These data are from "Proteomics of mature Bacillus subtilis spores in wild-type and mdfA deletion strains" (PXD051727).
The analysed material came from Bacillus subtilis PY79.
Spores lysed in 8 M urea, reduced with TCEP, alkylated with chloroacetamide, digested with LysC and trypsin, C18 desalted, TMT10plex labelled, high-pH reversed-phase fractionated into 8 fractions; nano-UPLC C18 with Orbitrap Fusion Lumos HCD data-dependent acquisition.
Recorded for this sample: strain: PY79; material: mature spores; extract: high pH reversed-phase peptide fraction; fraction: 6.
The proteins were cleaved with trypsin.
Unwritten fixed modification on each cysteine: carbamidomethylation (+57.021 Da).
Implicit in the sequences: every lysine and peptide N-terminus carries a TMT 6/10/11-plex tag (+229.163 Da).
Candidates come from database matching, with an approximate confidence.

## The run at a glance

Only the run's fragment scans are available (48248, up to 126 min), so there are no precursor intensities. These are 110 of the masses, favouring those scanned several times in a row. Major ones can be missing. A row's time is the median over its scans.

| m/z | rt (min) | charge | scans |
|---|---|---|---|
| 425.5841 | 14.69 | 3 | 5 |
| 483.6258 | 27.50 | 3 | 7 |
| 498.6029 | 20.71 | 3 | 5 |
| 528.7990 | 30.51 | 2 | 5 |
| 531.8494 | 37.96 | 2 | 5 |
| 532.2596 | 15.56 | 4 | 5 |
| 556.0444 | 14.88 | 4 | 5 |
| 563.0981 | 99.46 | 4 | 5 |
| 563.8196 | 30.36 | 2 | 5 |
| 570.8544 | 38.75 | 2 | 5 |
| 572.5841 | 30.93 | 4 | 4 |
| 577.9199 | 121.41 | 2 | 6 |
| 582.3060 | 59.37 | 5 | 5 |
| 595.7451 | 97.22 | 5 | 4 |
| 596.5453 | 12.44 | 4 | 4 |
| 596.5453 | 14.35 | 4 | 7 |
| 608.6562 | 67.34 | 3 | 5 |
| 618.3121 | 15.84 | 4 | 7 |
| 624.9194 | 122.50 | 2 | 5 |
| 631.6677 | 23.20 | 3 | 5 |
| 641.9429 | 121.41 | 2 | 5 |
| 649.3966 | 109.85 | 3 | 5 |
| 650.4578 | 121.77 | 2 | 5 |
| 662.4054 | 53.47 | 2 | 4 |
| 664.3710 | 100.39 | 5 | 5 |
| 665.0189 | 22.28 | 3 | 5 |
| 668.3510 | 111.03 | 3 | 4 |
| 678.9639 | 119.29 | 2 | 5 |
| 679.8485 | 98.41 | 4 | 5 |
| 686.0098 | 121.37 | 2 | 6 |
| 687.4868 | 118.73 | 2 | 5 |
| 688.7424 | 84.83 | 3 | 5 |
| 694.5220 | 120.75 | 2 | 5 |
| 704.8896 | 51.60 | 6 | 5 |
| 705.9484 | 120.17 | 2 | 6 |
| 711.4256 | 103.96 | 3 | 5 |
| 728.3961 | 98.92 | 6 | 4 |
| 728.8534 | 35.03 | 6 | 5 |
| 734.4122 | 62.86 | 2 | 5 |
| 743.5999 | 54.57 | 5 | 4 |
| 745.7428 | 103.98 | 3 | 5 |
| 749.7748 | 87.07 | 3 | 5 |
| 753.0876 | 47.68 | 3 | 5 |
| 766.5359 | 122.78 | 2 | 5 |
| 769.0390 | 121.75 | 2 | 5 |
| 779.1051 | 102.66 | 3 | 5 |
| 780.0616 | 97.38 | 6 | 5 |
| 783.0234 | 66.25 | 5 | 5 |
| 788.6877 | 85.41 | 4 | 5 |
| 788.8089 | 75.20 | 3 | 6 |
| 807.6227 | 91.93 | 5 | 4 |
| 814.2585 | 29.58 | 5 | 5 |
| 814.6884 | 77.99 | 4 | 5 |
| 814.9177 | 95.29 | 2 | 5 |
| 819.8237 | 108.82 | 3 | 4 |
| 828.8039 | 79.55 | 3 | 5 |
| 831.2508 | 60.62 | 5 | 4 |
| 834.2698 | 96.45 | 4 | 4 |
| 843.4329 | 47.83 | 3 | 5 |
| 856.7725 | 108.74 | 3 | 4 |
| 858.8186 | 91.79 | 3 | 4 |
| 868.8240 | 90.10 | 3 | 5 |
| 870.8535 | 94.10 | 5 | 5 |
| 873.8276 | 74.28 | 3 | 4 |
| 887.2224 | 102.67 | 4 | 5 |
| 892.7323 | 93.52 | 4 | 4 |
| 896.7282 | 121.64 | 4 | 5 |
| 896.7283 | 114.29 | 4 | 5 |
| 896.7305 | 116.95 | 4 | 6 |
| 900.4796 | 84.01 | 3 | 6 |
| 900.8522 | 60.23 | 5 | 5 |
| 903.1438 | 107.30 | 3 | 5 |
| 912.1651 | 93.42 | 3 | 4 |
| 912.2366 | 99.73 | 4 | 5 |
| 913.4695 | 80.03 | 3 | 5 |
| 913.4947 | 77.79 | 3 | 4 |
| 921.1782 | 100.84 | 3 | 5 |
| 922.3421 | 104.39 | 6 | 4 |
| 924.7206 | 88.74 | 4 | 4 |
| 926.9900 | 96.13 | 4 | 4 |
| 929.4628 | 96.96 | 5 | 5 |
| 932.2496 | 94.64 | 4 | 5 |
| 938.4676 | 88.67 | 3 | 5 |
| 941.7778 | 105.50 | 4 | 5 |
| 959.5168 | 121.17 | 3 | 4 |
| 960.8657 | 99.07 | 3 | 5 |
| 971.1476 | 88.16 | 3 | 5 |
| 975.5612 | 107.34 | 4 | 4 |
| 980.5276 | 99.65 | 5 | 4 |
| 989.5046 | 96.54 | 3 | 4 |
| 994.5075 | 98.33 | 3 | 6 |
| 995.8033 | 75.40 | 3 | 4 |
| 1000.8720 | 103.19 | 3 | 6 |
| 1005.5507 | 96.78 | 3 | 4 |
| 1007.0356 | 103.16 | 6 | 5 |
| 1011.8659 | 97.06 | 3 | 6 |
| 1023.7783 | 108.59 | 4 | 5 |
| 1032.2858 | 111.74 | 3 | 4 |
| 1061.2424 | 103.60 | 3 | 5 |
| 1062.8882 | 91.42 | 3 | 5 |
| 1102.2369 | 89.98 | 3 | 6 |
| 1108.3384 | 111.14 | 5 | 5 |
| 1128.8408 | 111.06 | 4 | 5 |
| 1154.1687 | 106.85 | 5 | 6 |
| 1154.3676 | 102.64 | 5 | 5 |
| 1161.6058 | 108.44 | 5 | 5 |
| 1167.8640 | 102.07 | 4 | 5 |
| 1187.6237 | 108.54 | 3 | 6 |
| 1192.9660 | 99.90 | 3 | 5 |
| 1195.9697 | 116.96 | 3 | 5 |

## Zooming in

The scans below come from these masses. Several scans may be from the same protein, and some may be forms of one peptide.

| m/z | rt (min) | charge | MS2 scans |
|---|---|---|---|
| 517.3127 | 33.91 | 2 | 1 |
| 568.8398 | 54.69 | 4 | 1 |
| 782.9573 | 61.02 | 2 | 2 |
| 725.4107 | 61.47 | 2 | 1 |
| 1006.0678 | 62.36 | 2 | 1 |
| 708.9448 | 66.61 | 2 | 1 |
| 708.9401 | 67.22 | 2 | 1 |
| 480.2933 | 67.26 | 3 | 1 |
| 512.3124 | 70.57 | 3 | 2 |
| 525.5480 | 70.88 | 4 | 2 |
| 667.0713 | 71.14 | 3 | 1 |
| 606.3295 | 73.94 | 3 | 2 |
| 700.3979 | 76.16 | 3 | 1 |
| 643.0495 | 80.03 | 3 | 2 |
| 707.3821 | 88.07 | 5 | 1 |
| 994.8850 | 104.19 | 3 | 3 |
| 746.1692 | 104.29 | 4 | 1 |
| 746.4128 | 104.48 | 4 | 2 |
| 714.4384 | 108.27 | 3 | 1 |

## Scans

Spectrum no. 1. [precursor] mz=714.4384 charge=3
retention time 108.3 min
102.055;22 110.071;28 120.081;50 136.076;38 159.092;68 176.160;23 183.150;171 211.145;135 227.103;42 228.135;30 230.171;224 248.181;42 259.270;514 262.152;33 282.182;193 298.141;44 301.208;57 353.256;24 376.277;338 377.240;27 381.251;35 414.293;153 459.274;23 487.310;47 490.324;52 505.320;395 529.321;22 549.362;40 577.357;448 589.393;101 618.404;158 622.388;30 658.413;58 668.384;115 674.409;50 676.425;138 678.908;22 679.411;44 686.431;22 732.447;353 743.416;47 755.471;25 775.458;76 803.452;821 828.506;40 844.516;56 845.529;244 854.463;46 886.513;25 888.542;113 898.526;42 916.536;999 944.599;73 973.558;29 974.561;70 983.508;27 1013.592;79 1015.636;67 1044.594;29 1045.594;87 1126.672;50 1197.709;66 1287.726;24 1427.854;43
Candidate: ALYPELPIAVINLEK [0.99]
Protein: Uncharacterized glycosyltransferase YwdF (ywdF, P39614)
Fragment assignments: 102.055 = E immonium, 136.076 = Y immonium, 183.150 = LP-CO internal, 211.145 = LP internal, 227.103 = PE internal, 228.135 = IN internal, 230.171 = tag ion, 282.182 = PIA internal, 301.208 = b1, 376.277 = y1, 381.251 = PIAV internal, 414.293 = b2, 487.310 = y2-H2O, 505.320 = y2, 549.362 = a3, 577.357 = b3, 618.404 = y3, 674.409 = b4, 732.447 = y4, 775.458 = a5, 803.452 = b5, 828.506 = y5-NH3, 845.529 = y5, 888.542 = a6, 898.526 = b6-H2O, 916.536 = b6, 944.599 = y6, 1013.592 = b7, 1015.636 = y7, 1126.672 = b8, 1197.709 = b9

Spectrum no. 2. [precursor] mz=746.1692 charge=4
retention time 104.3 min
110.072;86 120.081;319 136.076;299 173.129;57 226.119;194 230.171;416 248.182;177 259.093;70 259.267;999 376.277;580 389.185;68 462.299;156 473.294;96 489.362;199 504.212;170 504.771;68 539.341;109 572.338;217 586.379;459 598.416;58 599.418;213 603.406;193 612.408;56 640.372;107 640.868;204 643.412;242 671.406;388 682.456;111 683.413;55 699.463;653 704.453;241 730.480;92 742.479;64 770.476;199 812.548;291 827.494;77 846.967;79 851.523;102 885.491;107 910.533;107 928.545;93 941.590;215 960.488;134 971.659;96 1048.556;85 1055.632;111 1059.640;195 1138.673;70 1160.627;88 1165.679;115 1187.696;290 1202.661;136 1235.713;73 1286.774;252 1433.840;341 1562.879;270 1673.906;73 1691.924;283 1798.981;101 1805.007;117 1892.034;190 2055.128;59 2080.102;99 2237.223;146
Candidate: SVGLIIENM[Oxidation]QLLPQYDAFTNLK [0.99]
Protein: Uncharacterized ABC transporter ATP-binding protein YybJ (yybJ, P37494)
Fragment assignments: 120.081 = F immonium, 136.076 = Y immonium, 230.171 = tag ion, 376.277 = y1, 389.185 = M[Oxidation]QL internal, 473.294 = b3, 489.362 = y2, 504.212 = IENM[Oxidation] internal, 586.379 = b4, 603.406 = y3, 699.463 = b5, 704.453 = y4, 812.548 = b6, 851.523 = y5, 941.590 = b7, 1055.632 = b8, 1138.673 = b9-CH4SO, 1202.661 = b9

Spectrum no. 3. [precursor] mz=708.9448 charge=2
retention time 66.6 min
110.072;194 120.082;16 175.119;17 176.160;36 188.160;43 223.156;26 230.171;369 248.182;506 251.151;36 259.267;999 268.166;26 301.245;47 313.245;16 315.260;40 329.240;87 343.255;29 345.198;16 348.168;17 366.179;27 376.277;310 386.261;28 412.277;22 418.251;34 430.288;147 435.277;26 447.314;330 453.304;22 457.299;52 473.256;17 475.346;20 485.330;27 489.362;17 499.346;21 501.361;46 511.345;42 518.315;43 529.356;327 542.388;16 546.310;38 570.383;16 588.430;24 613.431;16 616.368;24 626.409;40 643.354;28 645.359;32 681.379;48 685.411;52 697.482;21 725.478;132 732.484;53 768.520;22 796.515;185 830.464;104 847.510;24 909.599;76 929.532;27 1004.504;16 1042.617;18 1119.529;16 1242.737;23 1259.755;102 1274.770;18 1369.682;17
Candidate: LNLDGSLVK [0.90]
Protein: Putative sugar lactone lactonase YvrE (yvrE, O34940)
Fragment assignments: 230.171 = tag ion, 315.260 = a1, 343.255 = b1, 376.277 = y1, 457.299 = b2, 475.346 = y2, 542.388 = a3, 570.383 = b3, 588.430 = y3, 685.411 = b4, 732.484 = y5, 847.510 = y6

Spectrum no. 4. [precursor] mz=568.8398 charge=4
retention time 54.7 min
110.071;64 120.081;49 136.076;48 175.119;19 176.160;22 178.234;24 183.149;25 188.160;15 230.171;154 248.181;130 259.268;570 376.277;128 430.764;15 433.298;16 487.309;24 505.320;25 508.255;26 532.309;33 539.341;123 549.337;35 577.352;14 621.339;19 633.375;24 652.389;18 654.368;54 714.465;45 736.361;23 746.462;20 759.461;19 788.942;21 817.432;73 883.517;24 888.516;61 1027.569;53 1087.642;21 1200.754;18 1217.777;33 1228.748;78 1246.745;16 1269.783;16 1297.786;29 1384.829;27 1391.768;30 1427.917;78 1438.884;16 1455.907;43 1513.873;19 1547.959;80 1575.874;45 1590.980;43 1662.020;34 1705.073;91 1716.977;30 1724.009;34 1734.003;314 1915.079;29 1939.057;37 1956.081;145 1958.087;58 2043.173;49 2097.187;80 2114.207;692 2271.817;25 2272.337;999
Candidate: YRPIEKPIYDYK [0.99]
Protein: Uridine kinase (udk, O32033)
Fragment assignments: 136.076 = Y immonium, 230.171 = tag ion, 376.277 = y1, 532.309 = b2-NH3, 539.341 = y2, 549.337 = b2, 654.368 = y3, 817.432 = y4, 888.516 = b5, 1027.569 = y6, 1228.748 = b6-NH3, 1384.829 = y7, 1427.917 = a8, 1438.884 = b8-NH3, 1455.907 = b8, 1513.873 = y8, 1716.977 = b10-NH3, 1724.009 = y10, 1734.003 = b10, 2272.337 = parent

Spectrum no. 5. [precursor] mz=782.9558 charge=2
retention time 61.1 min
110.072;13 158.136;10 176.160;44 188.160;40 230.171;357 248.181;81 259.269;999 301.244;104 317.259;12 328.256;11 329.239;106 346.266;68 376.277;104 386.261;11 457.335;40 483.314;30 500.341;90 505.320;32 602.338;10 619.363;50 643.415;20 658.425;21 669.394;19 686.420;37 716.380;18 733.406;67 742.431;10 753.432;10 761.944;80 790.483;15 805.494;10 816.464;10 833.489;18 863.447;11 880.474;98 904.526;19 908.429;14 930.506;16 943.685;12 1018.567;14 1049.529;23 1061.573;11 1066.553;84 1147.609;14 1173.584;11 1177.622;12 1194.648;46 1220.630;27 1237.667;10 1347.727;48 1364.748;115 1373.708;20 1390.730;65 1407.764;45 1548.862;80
Candidate: VGLENFNSVK [0.90]
Protein: Uncharacterized ABC transporter ATP-binding protein YybJ (yybJ, P37494)
Fragment assignments: 230.171 = tag ion, 301.244 = a1, 329.239 = b1, 376.277 = y1, 386.261 = b2, 457.335 = y2-H2O, 742.431 = b5

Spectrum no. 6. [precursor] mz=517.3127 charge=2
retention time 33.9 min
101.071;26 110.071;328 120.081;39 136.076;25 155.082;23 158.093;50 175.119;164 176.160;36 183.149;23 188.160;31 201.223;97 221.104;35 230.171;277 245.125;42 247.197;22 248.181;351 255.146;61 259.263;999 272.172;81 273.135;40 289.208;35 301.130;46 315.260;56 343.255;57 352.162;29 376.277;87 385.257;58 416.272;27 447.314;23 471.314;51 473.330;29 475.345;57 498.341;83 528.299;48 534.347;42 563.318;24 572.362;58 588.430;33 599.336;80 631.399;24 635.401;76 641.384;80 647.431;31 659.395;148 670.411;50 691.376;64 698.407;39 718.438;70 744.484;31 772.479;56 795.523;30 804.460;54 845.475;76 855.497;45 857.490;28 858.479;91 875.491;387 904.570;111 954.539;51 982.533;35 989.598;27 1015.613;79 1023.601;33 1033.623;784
Candidate: LQTSLSR [0.90]
Protein: Putative spore germination protein YfkR (yfkR, O35028)
Fragment assignments: 101.071 = Q immonium, 158.093 = y1-NH3, 175.119 = y1, 230.171 = tag ion, 245.125 = y2-NH3, 315.260 = a1, 343.255 = b1, 471.314 = b2, 563.318 = y5, 572.362 = b3, 631.399 = a4, 641.384 = b4-H2O, 659.395 = b4, 691.376 = y6, 744.484 = a5, 772.479 = b5, 1033.623 = parent

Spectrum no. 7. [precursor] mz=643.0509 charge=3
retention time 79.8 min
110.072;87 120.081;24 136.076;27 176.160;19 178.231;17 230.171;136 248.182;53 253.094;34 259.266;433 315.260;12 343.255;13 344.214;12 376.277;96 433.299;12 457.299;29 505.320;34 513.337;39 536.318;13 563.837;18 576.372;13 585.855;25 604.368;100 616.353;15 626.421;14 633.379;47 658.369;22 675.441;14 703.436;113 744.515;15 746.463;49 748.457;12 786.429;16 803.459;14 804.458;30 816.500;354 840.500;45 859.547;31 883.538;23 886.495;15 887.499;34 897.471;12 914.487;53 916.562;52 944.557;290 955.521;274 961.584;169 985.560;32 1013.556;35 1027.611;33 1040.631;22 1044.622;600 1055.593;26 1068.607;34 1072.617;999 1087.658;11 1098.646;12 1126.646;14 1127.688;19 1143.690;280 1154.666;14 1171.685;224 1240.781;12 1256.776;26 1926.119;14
Candidate: GVAFVHDILLQEK [0.99]
Protein: Uncharacterized ABC transporter ATP-binding protein YybJ (yybJ, P37494)
Fragment assignments: 110.072 = H immonium, 120.081 = F immonium, 230.171 = tag ion, 376.277 = y1, 457.299 = b3, 505.320 = y2, 576.372 = a4, 604.368 = b4, 616.353 = y3-NH3, 633.379 = y3, 675.441 = a5, 703.436 = b5, 746.463 = y4, 840.500 = b6, 859.547 = y5, 955.521 = b7, 1068.607 = b8, 1087.658 = y7

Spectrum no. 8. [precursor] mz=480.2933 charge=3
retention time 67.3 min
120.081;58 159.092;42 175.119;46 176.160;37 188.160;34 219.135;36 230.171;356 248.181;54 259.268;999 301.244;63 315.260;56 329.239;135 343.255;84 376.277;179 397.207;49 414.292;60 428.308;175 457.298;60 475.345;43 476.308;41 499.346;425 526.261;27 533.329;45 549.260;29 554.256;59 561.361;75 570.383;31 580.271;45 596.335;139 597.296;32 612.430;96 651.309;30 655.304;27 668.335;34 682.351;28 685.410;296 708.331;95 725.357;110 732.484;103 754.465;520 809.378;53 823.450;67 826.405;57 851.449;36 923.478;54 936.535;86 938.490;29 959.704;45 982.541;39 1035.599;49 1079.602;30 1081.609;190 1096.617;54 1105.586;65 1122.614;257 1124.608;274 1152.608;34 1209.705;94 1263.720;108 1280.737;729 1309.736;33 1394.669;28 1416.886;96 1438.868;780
Candidate: LNLDGSLVK + a sodium ion in place of a proton (+21.982 Da) (site open) [0.40]
Protein: Putative sugar lactone lactonase YvrE (yvrE, O34940), if the peptide is right
Fragment assignments: 230.171 = tag ion, 315.260 = a1, 343.255 = b1, 376.277 = y1, 457.298 = b2, 475.345 = y2, 570.383 = b3, 732.484 = y5, 823.450 = a6, 851.449 = b6, 1079.602 = y8-NH3, 1096.617 = y8, 1438.868 = parent

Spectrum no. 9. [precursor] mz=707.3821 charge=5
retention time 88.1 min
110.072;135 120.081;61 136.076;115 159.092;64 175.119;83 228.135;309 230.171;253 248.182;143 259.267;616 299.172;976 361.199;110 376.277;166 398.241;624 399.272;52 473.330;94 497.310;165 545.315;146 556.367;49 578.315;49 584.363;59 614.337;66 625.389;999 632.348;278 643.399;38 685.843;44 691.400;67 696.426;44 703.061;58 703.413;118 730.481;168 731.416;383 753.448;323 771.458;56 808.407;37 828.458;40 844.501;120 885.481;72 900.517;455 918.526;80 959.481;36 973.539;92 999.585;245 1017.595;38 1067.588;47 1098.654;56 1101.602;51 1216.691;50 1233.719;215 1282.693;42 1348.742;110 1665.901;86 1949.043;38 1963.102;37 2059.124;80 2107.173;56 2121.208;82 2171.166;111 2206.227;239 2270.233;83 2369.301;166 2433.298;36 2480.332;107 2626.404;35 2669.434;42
Candidate: SIDSVIEQYVSVVRPM[Oxidation]HNQFVEPTKR [0.90]
Protein: Uridine kinase (udk, O32033)
Fragment assignments: 110.072 = H immonium, 120.081 = F immonium, 136.076 = Y immonium, 175.119 = y1, 230.171 = tag ion, 545.315 = b3, 614.337 = b4-H2O, 632.348 = b4, 730.481 = y4, 731.416 = b5, 844.501 = b6, 973.539 = b7, 1101.602 = b8, 1216.691 = y8-NH3, 1233.719 = y8

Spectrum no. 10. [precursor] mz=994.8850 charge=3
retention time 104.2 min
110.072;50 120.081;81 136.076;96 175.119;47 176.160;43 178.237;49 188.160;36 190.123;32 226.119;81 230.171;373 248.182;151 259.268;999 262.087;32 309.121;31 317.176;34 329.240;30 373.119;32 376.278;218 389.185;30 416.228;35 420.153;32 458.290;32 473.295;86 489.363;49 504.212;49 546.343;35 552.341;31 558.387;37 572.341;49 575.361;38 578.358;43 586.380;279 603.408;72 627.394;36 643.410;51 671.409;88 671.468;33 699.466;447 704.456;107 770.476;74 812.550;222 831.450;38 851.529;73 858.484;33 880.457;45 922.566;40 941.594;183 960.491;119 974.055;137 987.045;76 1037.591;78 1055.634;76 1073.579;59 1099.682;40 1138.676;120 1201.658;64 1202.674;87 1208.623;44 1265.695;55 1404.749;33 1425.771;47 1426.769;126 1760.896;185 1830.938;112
Candidate: SVGLIIENM[Oxidation]QLLPQYDAFTNLK via the M+1 peak [0.95]
Protein: Uncharacterized ABC transporter ATP-binding protein YybJ (yybJ, P37494)
Fragment assignments: 120.081 = F immonium, 136.076 = Y immonium, 230.171 = tag ion, 376.278 = y1, 389.185 = PQY internal, 473.295 = b3, 489.363 = y2, 504.212 = PQYD internal, 558.387 = a4, 586.380 = b4, 603.408 = y3, 671.468 = a5, 699.466 = b5, 704.456 = y4, 812.550 = b6, 851.529 = y5, 922.566 = y6, 941.594 = b7, 1037.591 = y7, 1055.634 = b8, 1138.676 = b9-CH4SO, 1202.674 = b9, 1425.771 = y10, 1426.769 = y10+i

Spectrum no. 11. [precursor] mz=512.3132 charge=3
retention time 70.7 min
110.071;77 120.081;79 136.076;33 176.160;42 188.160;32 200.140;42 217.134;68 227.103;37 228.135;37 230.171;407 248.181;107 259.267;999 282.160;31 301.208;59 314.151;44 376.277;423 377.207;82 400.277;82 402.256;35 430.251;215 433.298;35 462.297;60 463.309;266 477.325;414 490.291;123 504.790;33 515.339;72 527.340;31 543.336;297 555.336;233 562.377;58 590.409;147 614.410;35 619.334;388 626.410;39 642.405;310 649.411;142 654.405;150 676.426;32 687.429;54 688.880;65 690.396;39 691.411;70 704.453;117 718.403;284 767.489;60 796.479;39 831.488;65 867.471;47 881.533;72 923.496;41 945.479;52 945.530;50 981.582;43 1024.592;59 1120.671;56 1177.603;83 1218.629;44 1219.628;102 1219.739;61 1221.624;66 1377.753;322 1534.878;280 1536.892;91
Candidate: M[Oxidation]IEVLNLTK [0.99]
Protein: Uncharacterized ABC transporter ATP-binding protein YybJ (yybJ, P37494)
Fragment assignments: 230.171 = tag ion, 376.277 = y1, 377.207 = b1, 462.297 = a2, 477.325 = y2, 490.291 = b2, 555.336 = b3-CH4SO, 590.409 = y3, 619.334 = b3, 654.405 = b4-CH4SO, 687.429 = y4-NH3, 704.453 = y4, 718.403 = b4, 767.489 = b5-CH4SO, 831.488 = b5, 881.533 = b6-CH4SO, 945.530 = b6
Apparently also in the isolation window: AEIVPFSVSK, charge 3, m/z 512.31; its peaks: 430.251 = b2, 463.309 = y2, 543.336 = b3, 562.377 = y3, 642.405 = b4, 649.411 = y4, 796.479 = y5

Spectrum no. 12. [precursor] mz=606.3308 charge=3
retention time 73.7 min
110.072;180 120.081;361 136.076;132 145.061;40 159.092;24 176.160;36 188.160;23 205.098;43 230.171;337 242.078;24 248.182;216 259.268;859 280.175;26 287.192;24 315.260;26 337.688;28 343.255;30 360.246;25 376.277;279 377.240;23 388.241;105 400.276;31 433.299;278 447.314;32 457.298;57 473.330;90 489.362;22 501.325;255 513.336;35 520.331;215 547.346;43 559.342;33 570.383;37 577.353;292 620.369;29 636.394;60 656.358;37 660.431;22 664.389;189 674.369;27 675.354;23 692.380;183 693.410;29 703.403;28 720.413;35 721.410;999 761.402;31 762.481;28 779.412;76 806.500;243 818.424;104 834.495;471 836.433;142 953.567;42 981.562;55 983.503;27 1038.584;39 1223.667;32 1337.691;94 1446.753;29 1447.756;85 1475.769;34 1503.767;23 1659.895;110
Candidate: GTIYGLFGSN[Deamidated]GSGK [0.99]
Protein: Uncharacterized ABC transporter ATP-binding protein YybJ (yybJ, P37494)
Fragment assignments: 120.081 = F immonium, 136.076 = Y immonium, 145.061 = GS internal, 205.098 = FG internal, 230.171 = tag ion, 280.175 = y4-H2O(2+), 287.192 = b1, 337.688 = y5-H2O(2+), 360.246 = a2, 376.277 = y1, 388.241 = b2, 433.299 = y2, 473.330 = a3, 501.325 = b3, 520.331 = y3, 559.342 = y4-H2O, 577.353 = y4, 636.394 = a4, 664.389 = b4, 674.369 = y5-H2O, 675.354 = y5-NH3, 692.380 = y5, 703.403 = b5-H2O, 721.410 = b5, 761.402 = y6-H2O, 779.412 = y6, 806.500 = a6, 818.424 = y7-H2O, 834.495 = b6, 836.433 = y7, 953.567 = a7, 981.562 = b7, 983.503 = y8, 1038.584 = b8

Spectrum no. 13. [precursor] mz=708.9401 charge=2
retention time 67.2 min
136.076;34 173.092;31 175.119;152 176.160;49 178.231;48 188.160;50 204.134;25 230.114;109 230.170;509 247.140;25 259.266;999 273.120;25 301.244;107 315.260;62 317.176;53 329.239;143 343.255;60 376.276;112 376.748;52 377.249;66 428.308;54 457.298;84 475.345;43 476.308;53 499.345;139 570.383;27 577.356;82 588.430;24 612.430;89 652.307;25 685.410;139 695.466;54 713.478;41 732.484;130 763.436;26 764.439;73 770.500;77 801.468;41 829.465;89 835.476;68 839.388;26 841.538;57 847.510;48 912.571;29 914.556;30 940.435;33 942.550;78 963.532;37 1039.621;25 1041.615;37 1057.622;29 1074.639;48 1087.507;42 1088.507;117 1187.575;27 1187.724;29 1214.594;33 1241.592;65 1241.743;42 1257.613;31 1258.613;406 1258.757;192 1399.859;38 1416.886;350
The same precursor as scan 3. Recurring here: scan 3's b2, b3, b4, y1, y2, y3, y5 and y6.
Candidate: LNLDGSLVK [0.90]
Protein: Putative sugar lactone lactonase YvrE (yvrE, O34940)
Fragment assignments: 230.170 = tag ion, 315.260 = a1, 343.255 = b1, 376.276 = y1, 457.298 = b2, 475.345 = y2, 570.383 = b3, 588.430 = y3, 685.410 = b4, 732.484 = y5, 801.468 = a6, 829.465 = b6, 847.510 = y6, 914.556 = a7, 942.550 = b7, 1041.615 = b8, 1074.639 = y8, 1416.886 = parent

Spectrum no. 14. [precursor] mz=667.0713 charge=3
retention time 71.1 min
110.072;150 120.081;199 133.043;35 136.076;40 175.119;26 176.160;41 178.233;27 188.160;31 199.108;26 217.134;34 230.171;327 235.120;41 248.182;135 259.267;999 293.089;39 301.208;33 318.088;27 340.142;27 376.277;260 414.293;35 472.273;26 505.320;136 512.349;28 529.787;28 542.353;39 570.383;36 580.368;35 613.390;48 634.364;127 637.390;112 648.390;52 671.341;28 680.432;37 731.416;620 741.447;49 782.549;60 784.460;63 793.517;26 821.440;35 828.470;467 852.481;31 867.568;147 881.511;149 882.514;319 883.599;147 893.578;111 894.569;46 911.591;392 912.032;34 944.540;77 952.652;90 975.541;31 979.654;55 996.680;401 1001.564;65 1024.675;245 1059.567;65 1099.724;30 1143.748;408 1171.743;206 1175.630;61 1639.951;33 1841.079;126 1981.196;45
Candidate: IRPTITIFPPEEK [0.99]
Protein: Nitric oxide synthase oxygenase (nos, O34453)
Fragment assignments: 120.081 = F immonium, 230.171 = tag ion, 376.277 = y1, 505.320 = y2, 634.364 = y3, 680.432 = b4-NH3, 731.416 = y4, 793.517 = b5-NH3, 828.470 = y5, 883.599 = a6, 893.578 = b6-H2O, 894.569 = b6-NH3, 911.591 = b6, 975.541 = y6, 996.680 = a7, 1024.675 = b7, 1143.748 = a8, 1171.743 = b8

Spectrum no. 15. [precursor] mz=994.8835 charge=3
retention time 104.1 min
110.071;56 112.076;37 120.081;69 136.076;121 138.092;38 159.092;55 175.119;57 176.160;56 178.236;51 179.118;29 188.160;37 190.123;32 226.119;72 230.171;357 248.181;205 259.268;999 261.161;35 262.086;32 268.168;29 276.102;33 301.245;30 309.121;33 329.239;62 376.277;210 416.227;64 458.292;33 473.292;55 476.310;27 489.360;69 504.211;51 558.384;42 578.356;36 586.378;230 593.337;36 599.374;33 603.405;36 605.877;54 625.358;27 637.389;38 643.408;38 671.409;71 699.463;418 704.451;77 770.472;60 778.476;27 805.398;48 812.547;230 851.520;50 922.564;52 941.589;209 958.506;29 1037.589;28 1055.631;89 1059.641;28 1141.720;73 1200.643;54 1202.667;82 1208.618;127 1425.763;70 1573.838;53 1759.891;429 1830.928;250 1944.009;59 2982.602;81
Candidate: SVGLIIENM[Oxidation]QLLPQYDAFTNLK via the M+1 peak [0.90] or SVGLIIENM[Oxidation]Q[Deamidated]LLPQYDAFTNLK [0.10]
Deamidation and a 13C precursor both add about 1 Da.
Protein: Uncharacterized ABC transporter ATP-binding protein YybJ (yybJ, P37494)
Fragment assignments under the best match: 120.081 = F immonium, 136.076 = Y immonium, 230.171 = tag ion, 376.277 = y1, 473.292 = b3, 489.360 = y2, 504.211 = IENM[Oxidation] internal, 558.384 = a4, 586.378 = b4, 603.405 = y3, 699.463 = b5, 704.451 = y4, 812.547 = b6, 851.520 = y5, 922.564 = y6, 941.589 = b7, 1037.589 = y7, 1055.631 = b8, 1200.643 = y8, 1202.667 = b9, 1425.763 = y10

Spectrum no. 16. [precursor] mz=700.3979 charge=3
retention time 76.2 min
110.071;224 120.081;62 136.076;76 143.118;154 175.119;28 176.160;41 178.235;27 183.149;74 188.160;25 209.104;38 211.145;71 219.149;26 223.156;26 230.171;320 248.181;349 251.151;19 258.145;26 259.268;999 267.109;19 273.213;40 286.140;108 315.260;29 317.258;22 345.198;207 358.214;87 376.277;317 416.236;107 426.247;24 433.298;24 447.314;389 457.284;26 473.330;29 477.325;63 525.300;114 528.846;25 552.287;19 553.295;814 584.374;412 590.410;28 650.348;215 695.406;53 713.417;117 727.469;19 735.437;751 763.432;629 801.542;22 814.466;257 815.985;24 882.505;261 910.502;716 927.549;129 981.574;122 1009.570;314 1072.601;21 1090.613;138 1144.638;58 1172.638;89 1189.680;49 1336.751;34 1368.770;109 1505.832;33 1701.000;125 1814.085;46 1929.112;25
Candidate: N[Deamidated]AHPLFVYLTEHAK [0.99]
Protein: Glutathione peroxidase homolog BsaA (bsaA, P52035)
Fragment assignments: 110.071 = H immonium, 120.081 = F immonium, 136.076 = Y immonium, 183.149 = PL-CO internal, 209.104 = AH internal, 211.145 = PL internal, 230.171 = tag ion, 267.109 = EH internal, 345.198 = b1, 358.214 = PLF internal, 376.277 = y1, 416.236 = b2, 447.314 = y2, 457.284 = PLFV internal, 525.300 = a3, 553.295 = b3, 584.374 = y3, 650.348 = b4, 695.406 = y4-H2O, 713.417 = y4, 735.437 = a5, 763.432 = b5, 814.466 = y5, 882.505 = a6, 910.502 = b6, 927.549 = y6, 981.574 = a7, 1009.570 = b7, 1072.601 = y7-H2O, 1090.613 = y7, 1144.638 = a8, 1172.638 = b8, 1189.680 = y8, 1336.751 = y9

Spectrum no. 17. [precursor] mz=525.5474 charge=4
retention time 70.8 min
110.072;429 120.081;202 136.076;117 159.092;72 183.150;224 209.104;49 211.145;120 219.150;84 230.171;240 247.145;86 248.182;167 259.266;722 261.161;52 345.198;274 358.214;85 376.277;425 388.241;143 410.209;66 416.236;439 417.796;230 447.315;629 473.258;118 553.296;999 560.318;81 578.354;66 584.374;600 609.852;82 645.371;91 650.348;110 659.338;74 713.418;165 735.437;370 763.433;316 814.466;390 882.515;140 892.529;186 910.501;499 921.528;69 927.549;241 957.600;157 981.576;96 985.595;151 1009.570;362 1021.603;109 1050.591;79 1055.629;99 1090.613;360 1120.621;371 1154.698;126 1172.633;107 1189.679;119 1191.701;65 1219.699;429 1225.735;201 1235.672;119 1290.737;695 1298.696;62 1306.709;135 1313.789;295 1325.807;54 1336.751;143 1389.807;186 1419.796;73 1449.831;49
The same neutral mass as scan 16, at another charge, but 5 min earlier. Recurring here: scan 16's y2, y3, y4, y5, y6, y7, y8 and y9.
Candidate: N[Deamidated]AHPLFVYLTEHAK [0.99]
Protein: Glutathione peroxidase homolog BsaA (bsaA, P52035)
Fragment assignments: 110.072 = H immonium, 120.081 = F immonium, 136.076 = Y immonium, 183.150 = PL-CO internal, 209.104 = AH internal, 211.145 = PL internal, 219.150 = FV-CO internal, 230.171 = tag ion, 247.145 = FV internal, 261.161 = LF internal, 345.198 = b1, 358.214 = PLF internal, 376.277 = y1, 388.241 = a2, 410.209 = FVY internal, 416.236 = b2, 447.315 = y2, 553.296 = b3, 584.374 = y3, 650.348 = b4, 713.418 = y4, 735.437 = a5, 763.433 = b5, 814.466 = y5, 910.501 = b6, 927.549 = y6, 981.576 = a7, 1009.570 = b7, 1090.613 = y7, 1172.633 = b8, 1189.679 = y8, 1336.751 = y9, 1449.831 = y10

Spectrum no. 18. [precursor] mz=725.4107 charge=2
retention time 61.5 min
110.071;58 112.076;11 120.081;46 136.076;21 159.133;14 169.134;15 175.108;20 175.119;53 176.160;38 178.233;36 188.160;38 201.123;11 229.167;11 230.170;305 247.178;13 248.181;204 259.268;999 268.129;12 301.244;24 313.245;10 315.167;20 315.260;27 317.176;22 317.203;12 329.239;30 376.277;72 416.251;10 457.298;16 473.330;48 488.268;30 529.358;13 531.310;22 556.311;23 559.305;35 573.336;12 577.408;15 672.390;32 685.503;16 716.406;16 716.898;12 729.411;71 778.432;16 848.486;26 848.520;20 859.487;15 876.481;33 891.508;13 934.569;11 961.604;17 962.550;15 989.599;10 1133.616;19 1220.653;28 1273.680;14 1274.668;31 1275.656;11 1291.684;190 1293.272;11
Candidate: SGNALGFPTSLR via the M+1 peak [0.90]
Protein: Histidinol-phosphate aminotransferase (hisC, A3F3G3)
Fragment assignments: 120.081 = F immonium, 175.119 = y1, 230.170 = tag ion, 317.203 = b1, 488.268 = b3, 531.310 = a4, 556.311 = y5-NH3, 559.305 = b4, 573.336 = y5, 672.390 = b5, 729.411 = b6, 848.486 = a7, 876.481 = b7

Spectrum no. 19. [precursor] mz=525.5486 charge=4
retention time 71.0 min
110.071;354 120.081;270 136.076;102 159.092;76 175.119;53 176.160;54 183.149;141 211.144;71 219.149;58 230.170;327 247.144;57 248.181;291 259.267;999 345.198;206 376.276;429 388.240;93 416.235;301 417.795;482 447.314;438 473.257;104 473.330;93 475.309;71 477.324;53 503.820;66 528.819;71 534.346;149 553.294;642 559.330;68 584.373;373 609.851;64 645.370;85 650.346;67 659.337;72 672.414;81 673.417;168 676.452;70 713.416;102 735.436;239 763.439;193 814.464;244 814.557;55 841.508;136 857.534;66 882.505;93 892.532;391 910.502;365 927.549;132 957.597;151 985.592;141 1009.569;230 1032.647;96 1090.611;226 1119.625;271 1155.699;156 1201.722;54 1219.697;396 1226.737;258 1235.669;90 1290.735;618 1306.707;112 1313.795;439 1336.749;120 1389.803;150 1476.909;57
Same precursor as scan 17 and at about the same time. Recurring here: that scan's y1, y2, y3, y4, y5, y6, y7 and y9.
Candidate: N[Deamidated]AHPLFVYLTEHAK [0.99]
Protein: Glutathione peroxidase homolog BsaA (bsaA, P52035)
Fragment assignments: 110.071 = H immonium, 120.081 = F immonium, 136.076 = Y immonium, 230.170 = tag ion, 345.198 = b1, 376.276 = y1, 388.240 = a2, 416.235 = b2, 447.314 = y2, 553.294 = b3, 584.373 = y3, 650.346 = b4, 713.416 = y4, 735.436 = a5, 763.439 = b5, 814.464 = y5, 882.505 = a6, 910.502 = b6, 927.549 = y6, 1009.569 = b7, 1090.611 = y7, 1336.749 = y9

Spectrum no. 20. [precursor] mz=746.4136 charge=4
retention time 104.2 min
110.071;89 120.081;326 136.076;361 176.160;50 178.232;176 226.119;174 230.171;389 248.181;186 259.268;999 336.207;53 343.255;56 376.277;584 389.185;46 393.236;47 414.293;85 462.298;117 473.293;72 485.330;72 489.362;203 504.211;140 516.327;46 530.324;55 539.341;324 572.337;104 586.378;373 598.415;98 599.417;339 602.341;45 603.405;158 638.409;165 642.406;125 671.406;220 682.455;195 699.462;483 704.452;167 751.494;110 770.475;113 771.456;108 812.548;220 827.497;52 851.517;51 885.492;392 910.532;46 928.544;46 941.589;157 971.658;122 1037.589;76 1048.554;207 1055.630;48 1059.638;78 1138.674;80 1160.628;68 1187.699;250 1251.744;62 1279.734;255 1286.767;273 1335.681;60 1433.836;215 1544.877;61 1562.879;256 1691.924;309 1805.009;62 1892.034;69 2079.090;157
Candidate: SVGLIIENM[Oxidation]QLLPQYDAFTNLK via the M+1 peak [0.50] or SVGLIIENM[Oxidation]Q[Deamidated]LLPQYDAFTNLK [0.20] or SVGLIIENM[Oxidation]QLLPQ[Deamidated]YDAFTNLK [0.15] or SVGLIIEN[Deamidated]M[Oxidation]QLLPQYDAFTNLK [0.05]
Deamidation and a 13C precursor both add about 1 Da.
Protein: Uncharacterized ABC transporter ATP-binding protein YybJ (yybJ, P37494)
Fragment assignments under the best match: 120.081 = F immonium, 136.076 = Y immonium, 230.171 = tag ion, 376.277 = y1, 389.185 = M[Oxidation]QL internal, 473.293 = b3, 489.362 = y2, 504.211 = IENM[Oxidation] internal, 586.378 = b4, 603.405 = y3, 699.462 = b5, 704.452 = y4, 812.548 = b6, 851.517 = y5, 941.589 = b7, 1037.589 = y7, 1055.630 = b8, 1138.674 = b9-CH4SO

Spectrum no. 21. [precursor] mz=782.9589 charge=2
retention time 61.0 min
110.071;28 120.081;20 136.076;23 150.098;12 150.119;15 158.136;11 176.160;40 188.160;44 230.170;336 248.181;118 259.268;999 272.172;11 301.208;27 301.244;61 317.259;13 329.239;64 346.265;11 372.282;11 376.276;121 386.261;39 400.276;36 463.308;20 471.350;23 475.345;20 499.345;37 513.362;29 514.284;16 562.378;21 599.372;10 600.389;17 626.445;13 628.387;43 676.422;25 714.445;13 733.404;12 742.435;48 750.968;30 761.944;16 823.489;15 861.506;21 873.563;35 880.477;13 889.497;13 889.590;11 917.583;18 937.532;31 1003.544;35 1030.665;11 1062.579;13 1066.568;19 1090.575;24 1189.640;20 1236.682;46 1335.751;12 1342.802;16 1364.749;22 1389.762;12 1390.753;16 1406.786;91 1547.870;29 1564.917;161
Same precursor as scan 5 and at about the same time. Shared peaks include that scan's b1, b2, b5 and y1.
Candidate: VGLENFNSVK [0.99]
Protein: Uncharacterized ABC transporter ATP-binding protein YybJ (yybJ, P37494)
Fragment assignments: 120.081 = F immonium, 230.170 = tag ion, 301.244 = a1, 329.239 = b1, 376.276 = y1, 386.261 = b2, 471.350 = a3, 475.345 = y2, 499.345 = b3, 562.378 = y3, 600.389 = a4, 628.387 = b4, 676.422 = y4, 742.435 = b5, 823.489 = y5, 861.506 = a6, 889.497 = b6, 937.532 = y6, 1003.544 = b7, 1062.579 = a8, 1066.568 = y7, 1090.575 = b8, 1189.640 = b9, 1236.682 = y9, 1564.917 = parent

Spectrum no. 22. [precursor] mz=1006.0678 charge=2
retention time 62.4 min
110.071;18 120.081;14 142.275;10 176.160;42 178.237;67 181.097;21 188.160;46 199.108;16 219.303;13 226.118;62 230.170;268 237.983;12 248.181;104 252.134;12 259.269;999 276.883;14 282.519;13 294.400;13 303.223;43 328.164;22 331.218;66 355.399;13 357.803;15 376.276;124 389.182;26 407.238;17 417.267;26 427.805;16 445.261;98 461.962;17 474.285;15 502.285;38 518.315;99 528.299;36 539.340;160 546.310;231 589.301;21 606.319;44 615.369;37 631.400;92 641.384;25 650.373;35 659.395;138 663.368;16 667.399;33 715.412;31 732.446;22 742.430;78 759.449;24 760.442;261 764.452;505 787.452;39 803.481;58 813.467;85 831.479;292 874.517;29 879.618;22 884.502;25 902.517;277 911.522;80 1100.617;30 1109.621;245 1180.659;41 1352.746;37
Candidate: TNTITAAPTFPQYK [0.99]
Protein: Histidinol-phosphate aminotransferase (hisC, A3F3G3)
Fragment assignments: 120.081 = F immonium, 181.097 = PT-H2O internal, 199.108 = PT internal, 226.118 = PQ internal, 230.170 = tag ion, 303.223 = a1, 331.218 = b1, 376.276 = y1, 389.182 = PQY internal, 417.267 = a2, 445.261 = b2, 518.315 = a3, 528.299 = b3-H2O, 539.340 = y2, 546.310 = b3, 631.400 = a4, 641.384 = b4-H2O, 650.373 = y3-NH3, 659.395 = b4, 667.399 = y3, 732.446 = a5, 742.430 = b5-H2O, 760.442 = b5, 764.452 = y4, 803.481 = a6, 813.467 = b6-H2O, 831.479 = b6, 874.517 = a7, 884.502 = b7-H2O, 902.517 = b7, 911.522 = y5, 1100.617 = b9, 1109.621 = y7, 1180.659 = y8, 1352.746 = y10

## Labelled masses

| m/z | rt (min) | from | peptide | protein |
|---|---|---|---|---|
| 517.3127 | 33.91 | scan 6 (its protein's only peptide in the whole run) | LQTSLSR | yfkR (rests on one peptide) |
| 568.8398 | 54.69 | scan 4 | YRPIEKPIYDYK | udk |
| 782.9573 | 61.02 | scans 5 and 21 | VGLENFNSVK | yybJ |
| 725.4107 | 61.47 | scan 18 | SGNALGFPTSLR via the M+1 peak | hisC |
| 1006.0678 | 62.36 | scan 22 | TNTITAAPTFPQYK | hisC |
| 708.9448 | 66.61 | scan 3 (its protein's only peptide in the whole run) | LNLDGSLVK | yvrE (rests on one peptide) |
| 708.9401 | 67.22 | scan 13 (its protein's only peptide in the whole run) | LNLDGSLVK | yvrE (rests on one peptide) |
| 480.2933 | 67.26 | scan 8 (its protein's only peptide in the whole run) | LNLDGSLVK with a sodium ion in place of a proton (+21.982 Da); the site is not settled (only a guess) | yvrE, if the peptide is right (rests on one peptide) |
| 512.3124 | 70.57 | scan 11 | M[Oxidation]IEVLNLTK | yybJ |
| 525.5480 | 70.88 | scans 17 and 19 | N[Deamidated]AHPLFVYLTEHAK | bsaA |
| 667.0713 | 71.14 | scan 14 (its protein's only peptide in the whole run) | IRPTITIFPPEEK | nos (rests on one peptide) |
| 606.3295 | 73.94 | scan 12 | GTIYGLFGSN[Deamidated]GSGK | yybJ |
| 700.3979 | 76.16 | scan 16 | N[Deamidated]AHPLFVYLTEHAK | bsaA |
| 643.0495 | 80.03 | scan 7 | GVAFVHDILLQEK | yybJ |
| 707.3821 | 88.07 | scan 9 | SIDSVIEQYVSVVRPM[Oxidation]HNQFVEPTKR | udk |
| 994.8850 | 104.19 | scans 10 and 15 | SVGLIIENM[Oxidation]QLLPQYDAFTNLK via the M+1 peak | yybJ |
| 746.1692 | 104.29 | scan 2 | SVGLIIENM[Oxidation]QLLPQYDAFTNLK | yybJ |
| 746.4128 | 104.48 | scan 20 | SVGLIIENM[Oxidation]QLLPQYDAFTNLK via the M+1 peak (uncertain) | yybJ |
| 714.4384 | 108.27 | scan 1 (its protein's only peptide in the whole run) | ALYPELPIAVINLEK | ywdF (rests on one peptide) |

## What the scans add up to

- Scans 2, 5, 7, 10, 11, 12, 15, 20 and 21: 5 peptides of Uncharacterized ABC transporter ATP-binding protein YybJ (yybJ, P37494). These scans cover residues 1-9, 27-40, 74-95, 116-125 and 163-175 of its 218 residues.
- Scans 4 and 9: 2 peptides of Uridine kinase (udk, O32033). These scans cover residues 80-91 and 153-178 of its 211 residues.
- Scans 18 and 22: 2 peptides of Histidinol-phosphate aminotransferase (hisC, A3F3G3). These scans cover residues 106-119 and 329-340 of its 360 residues.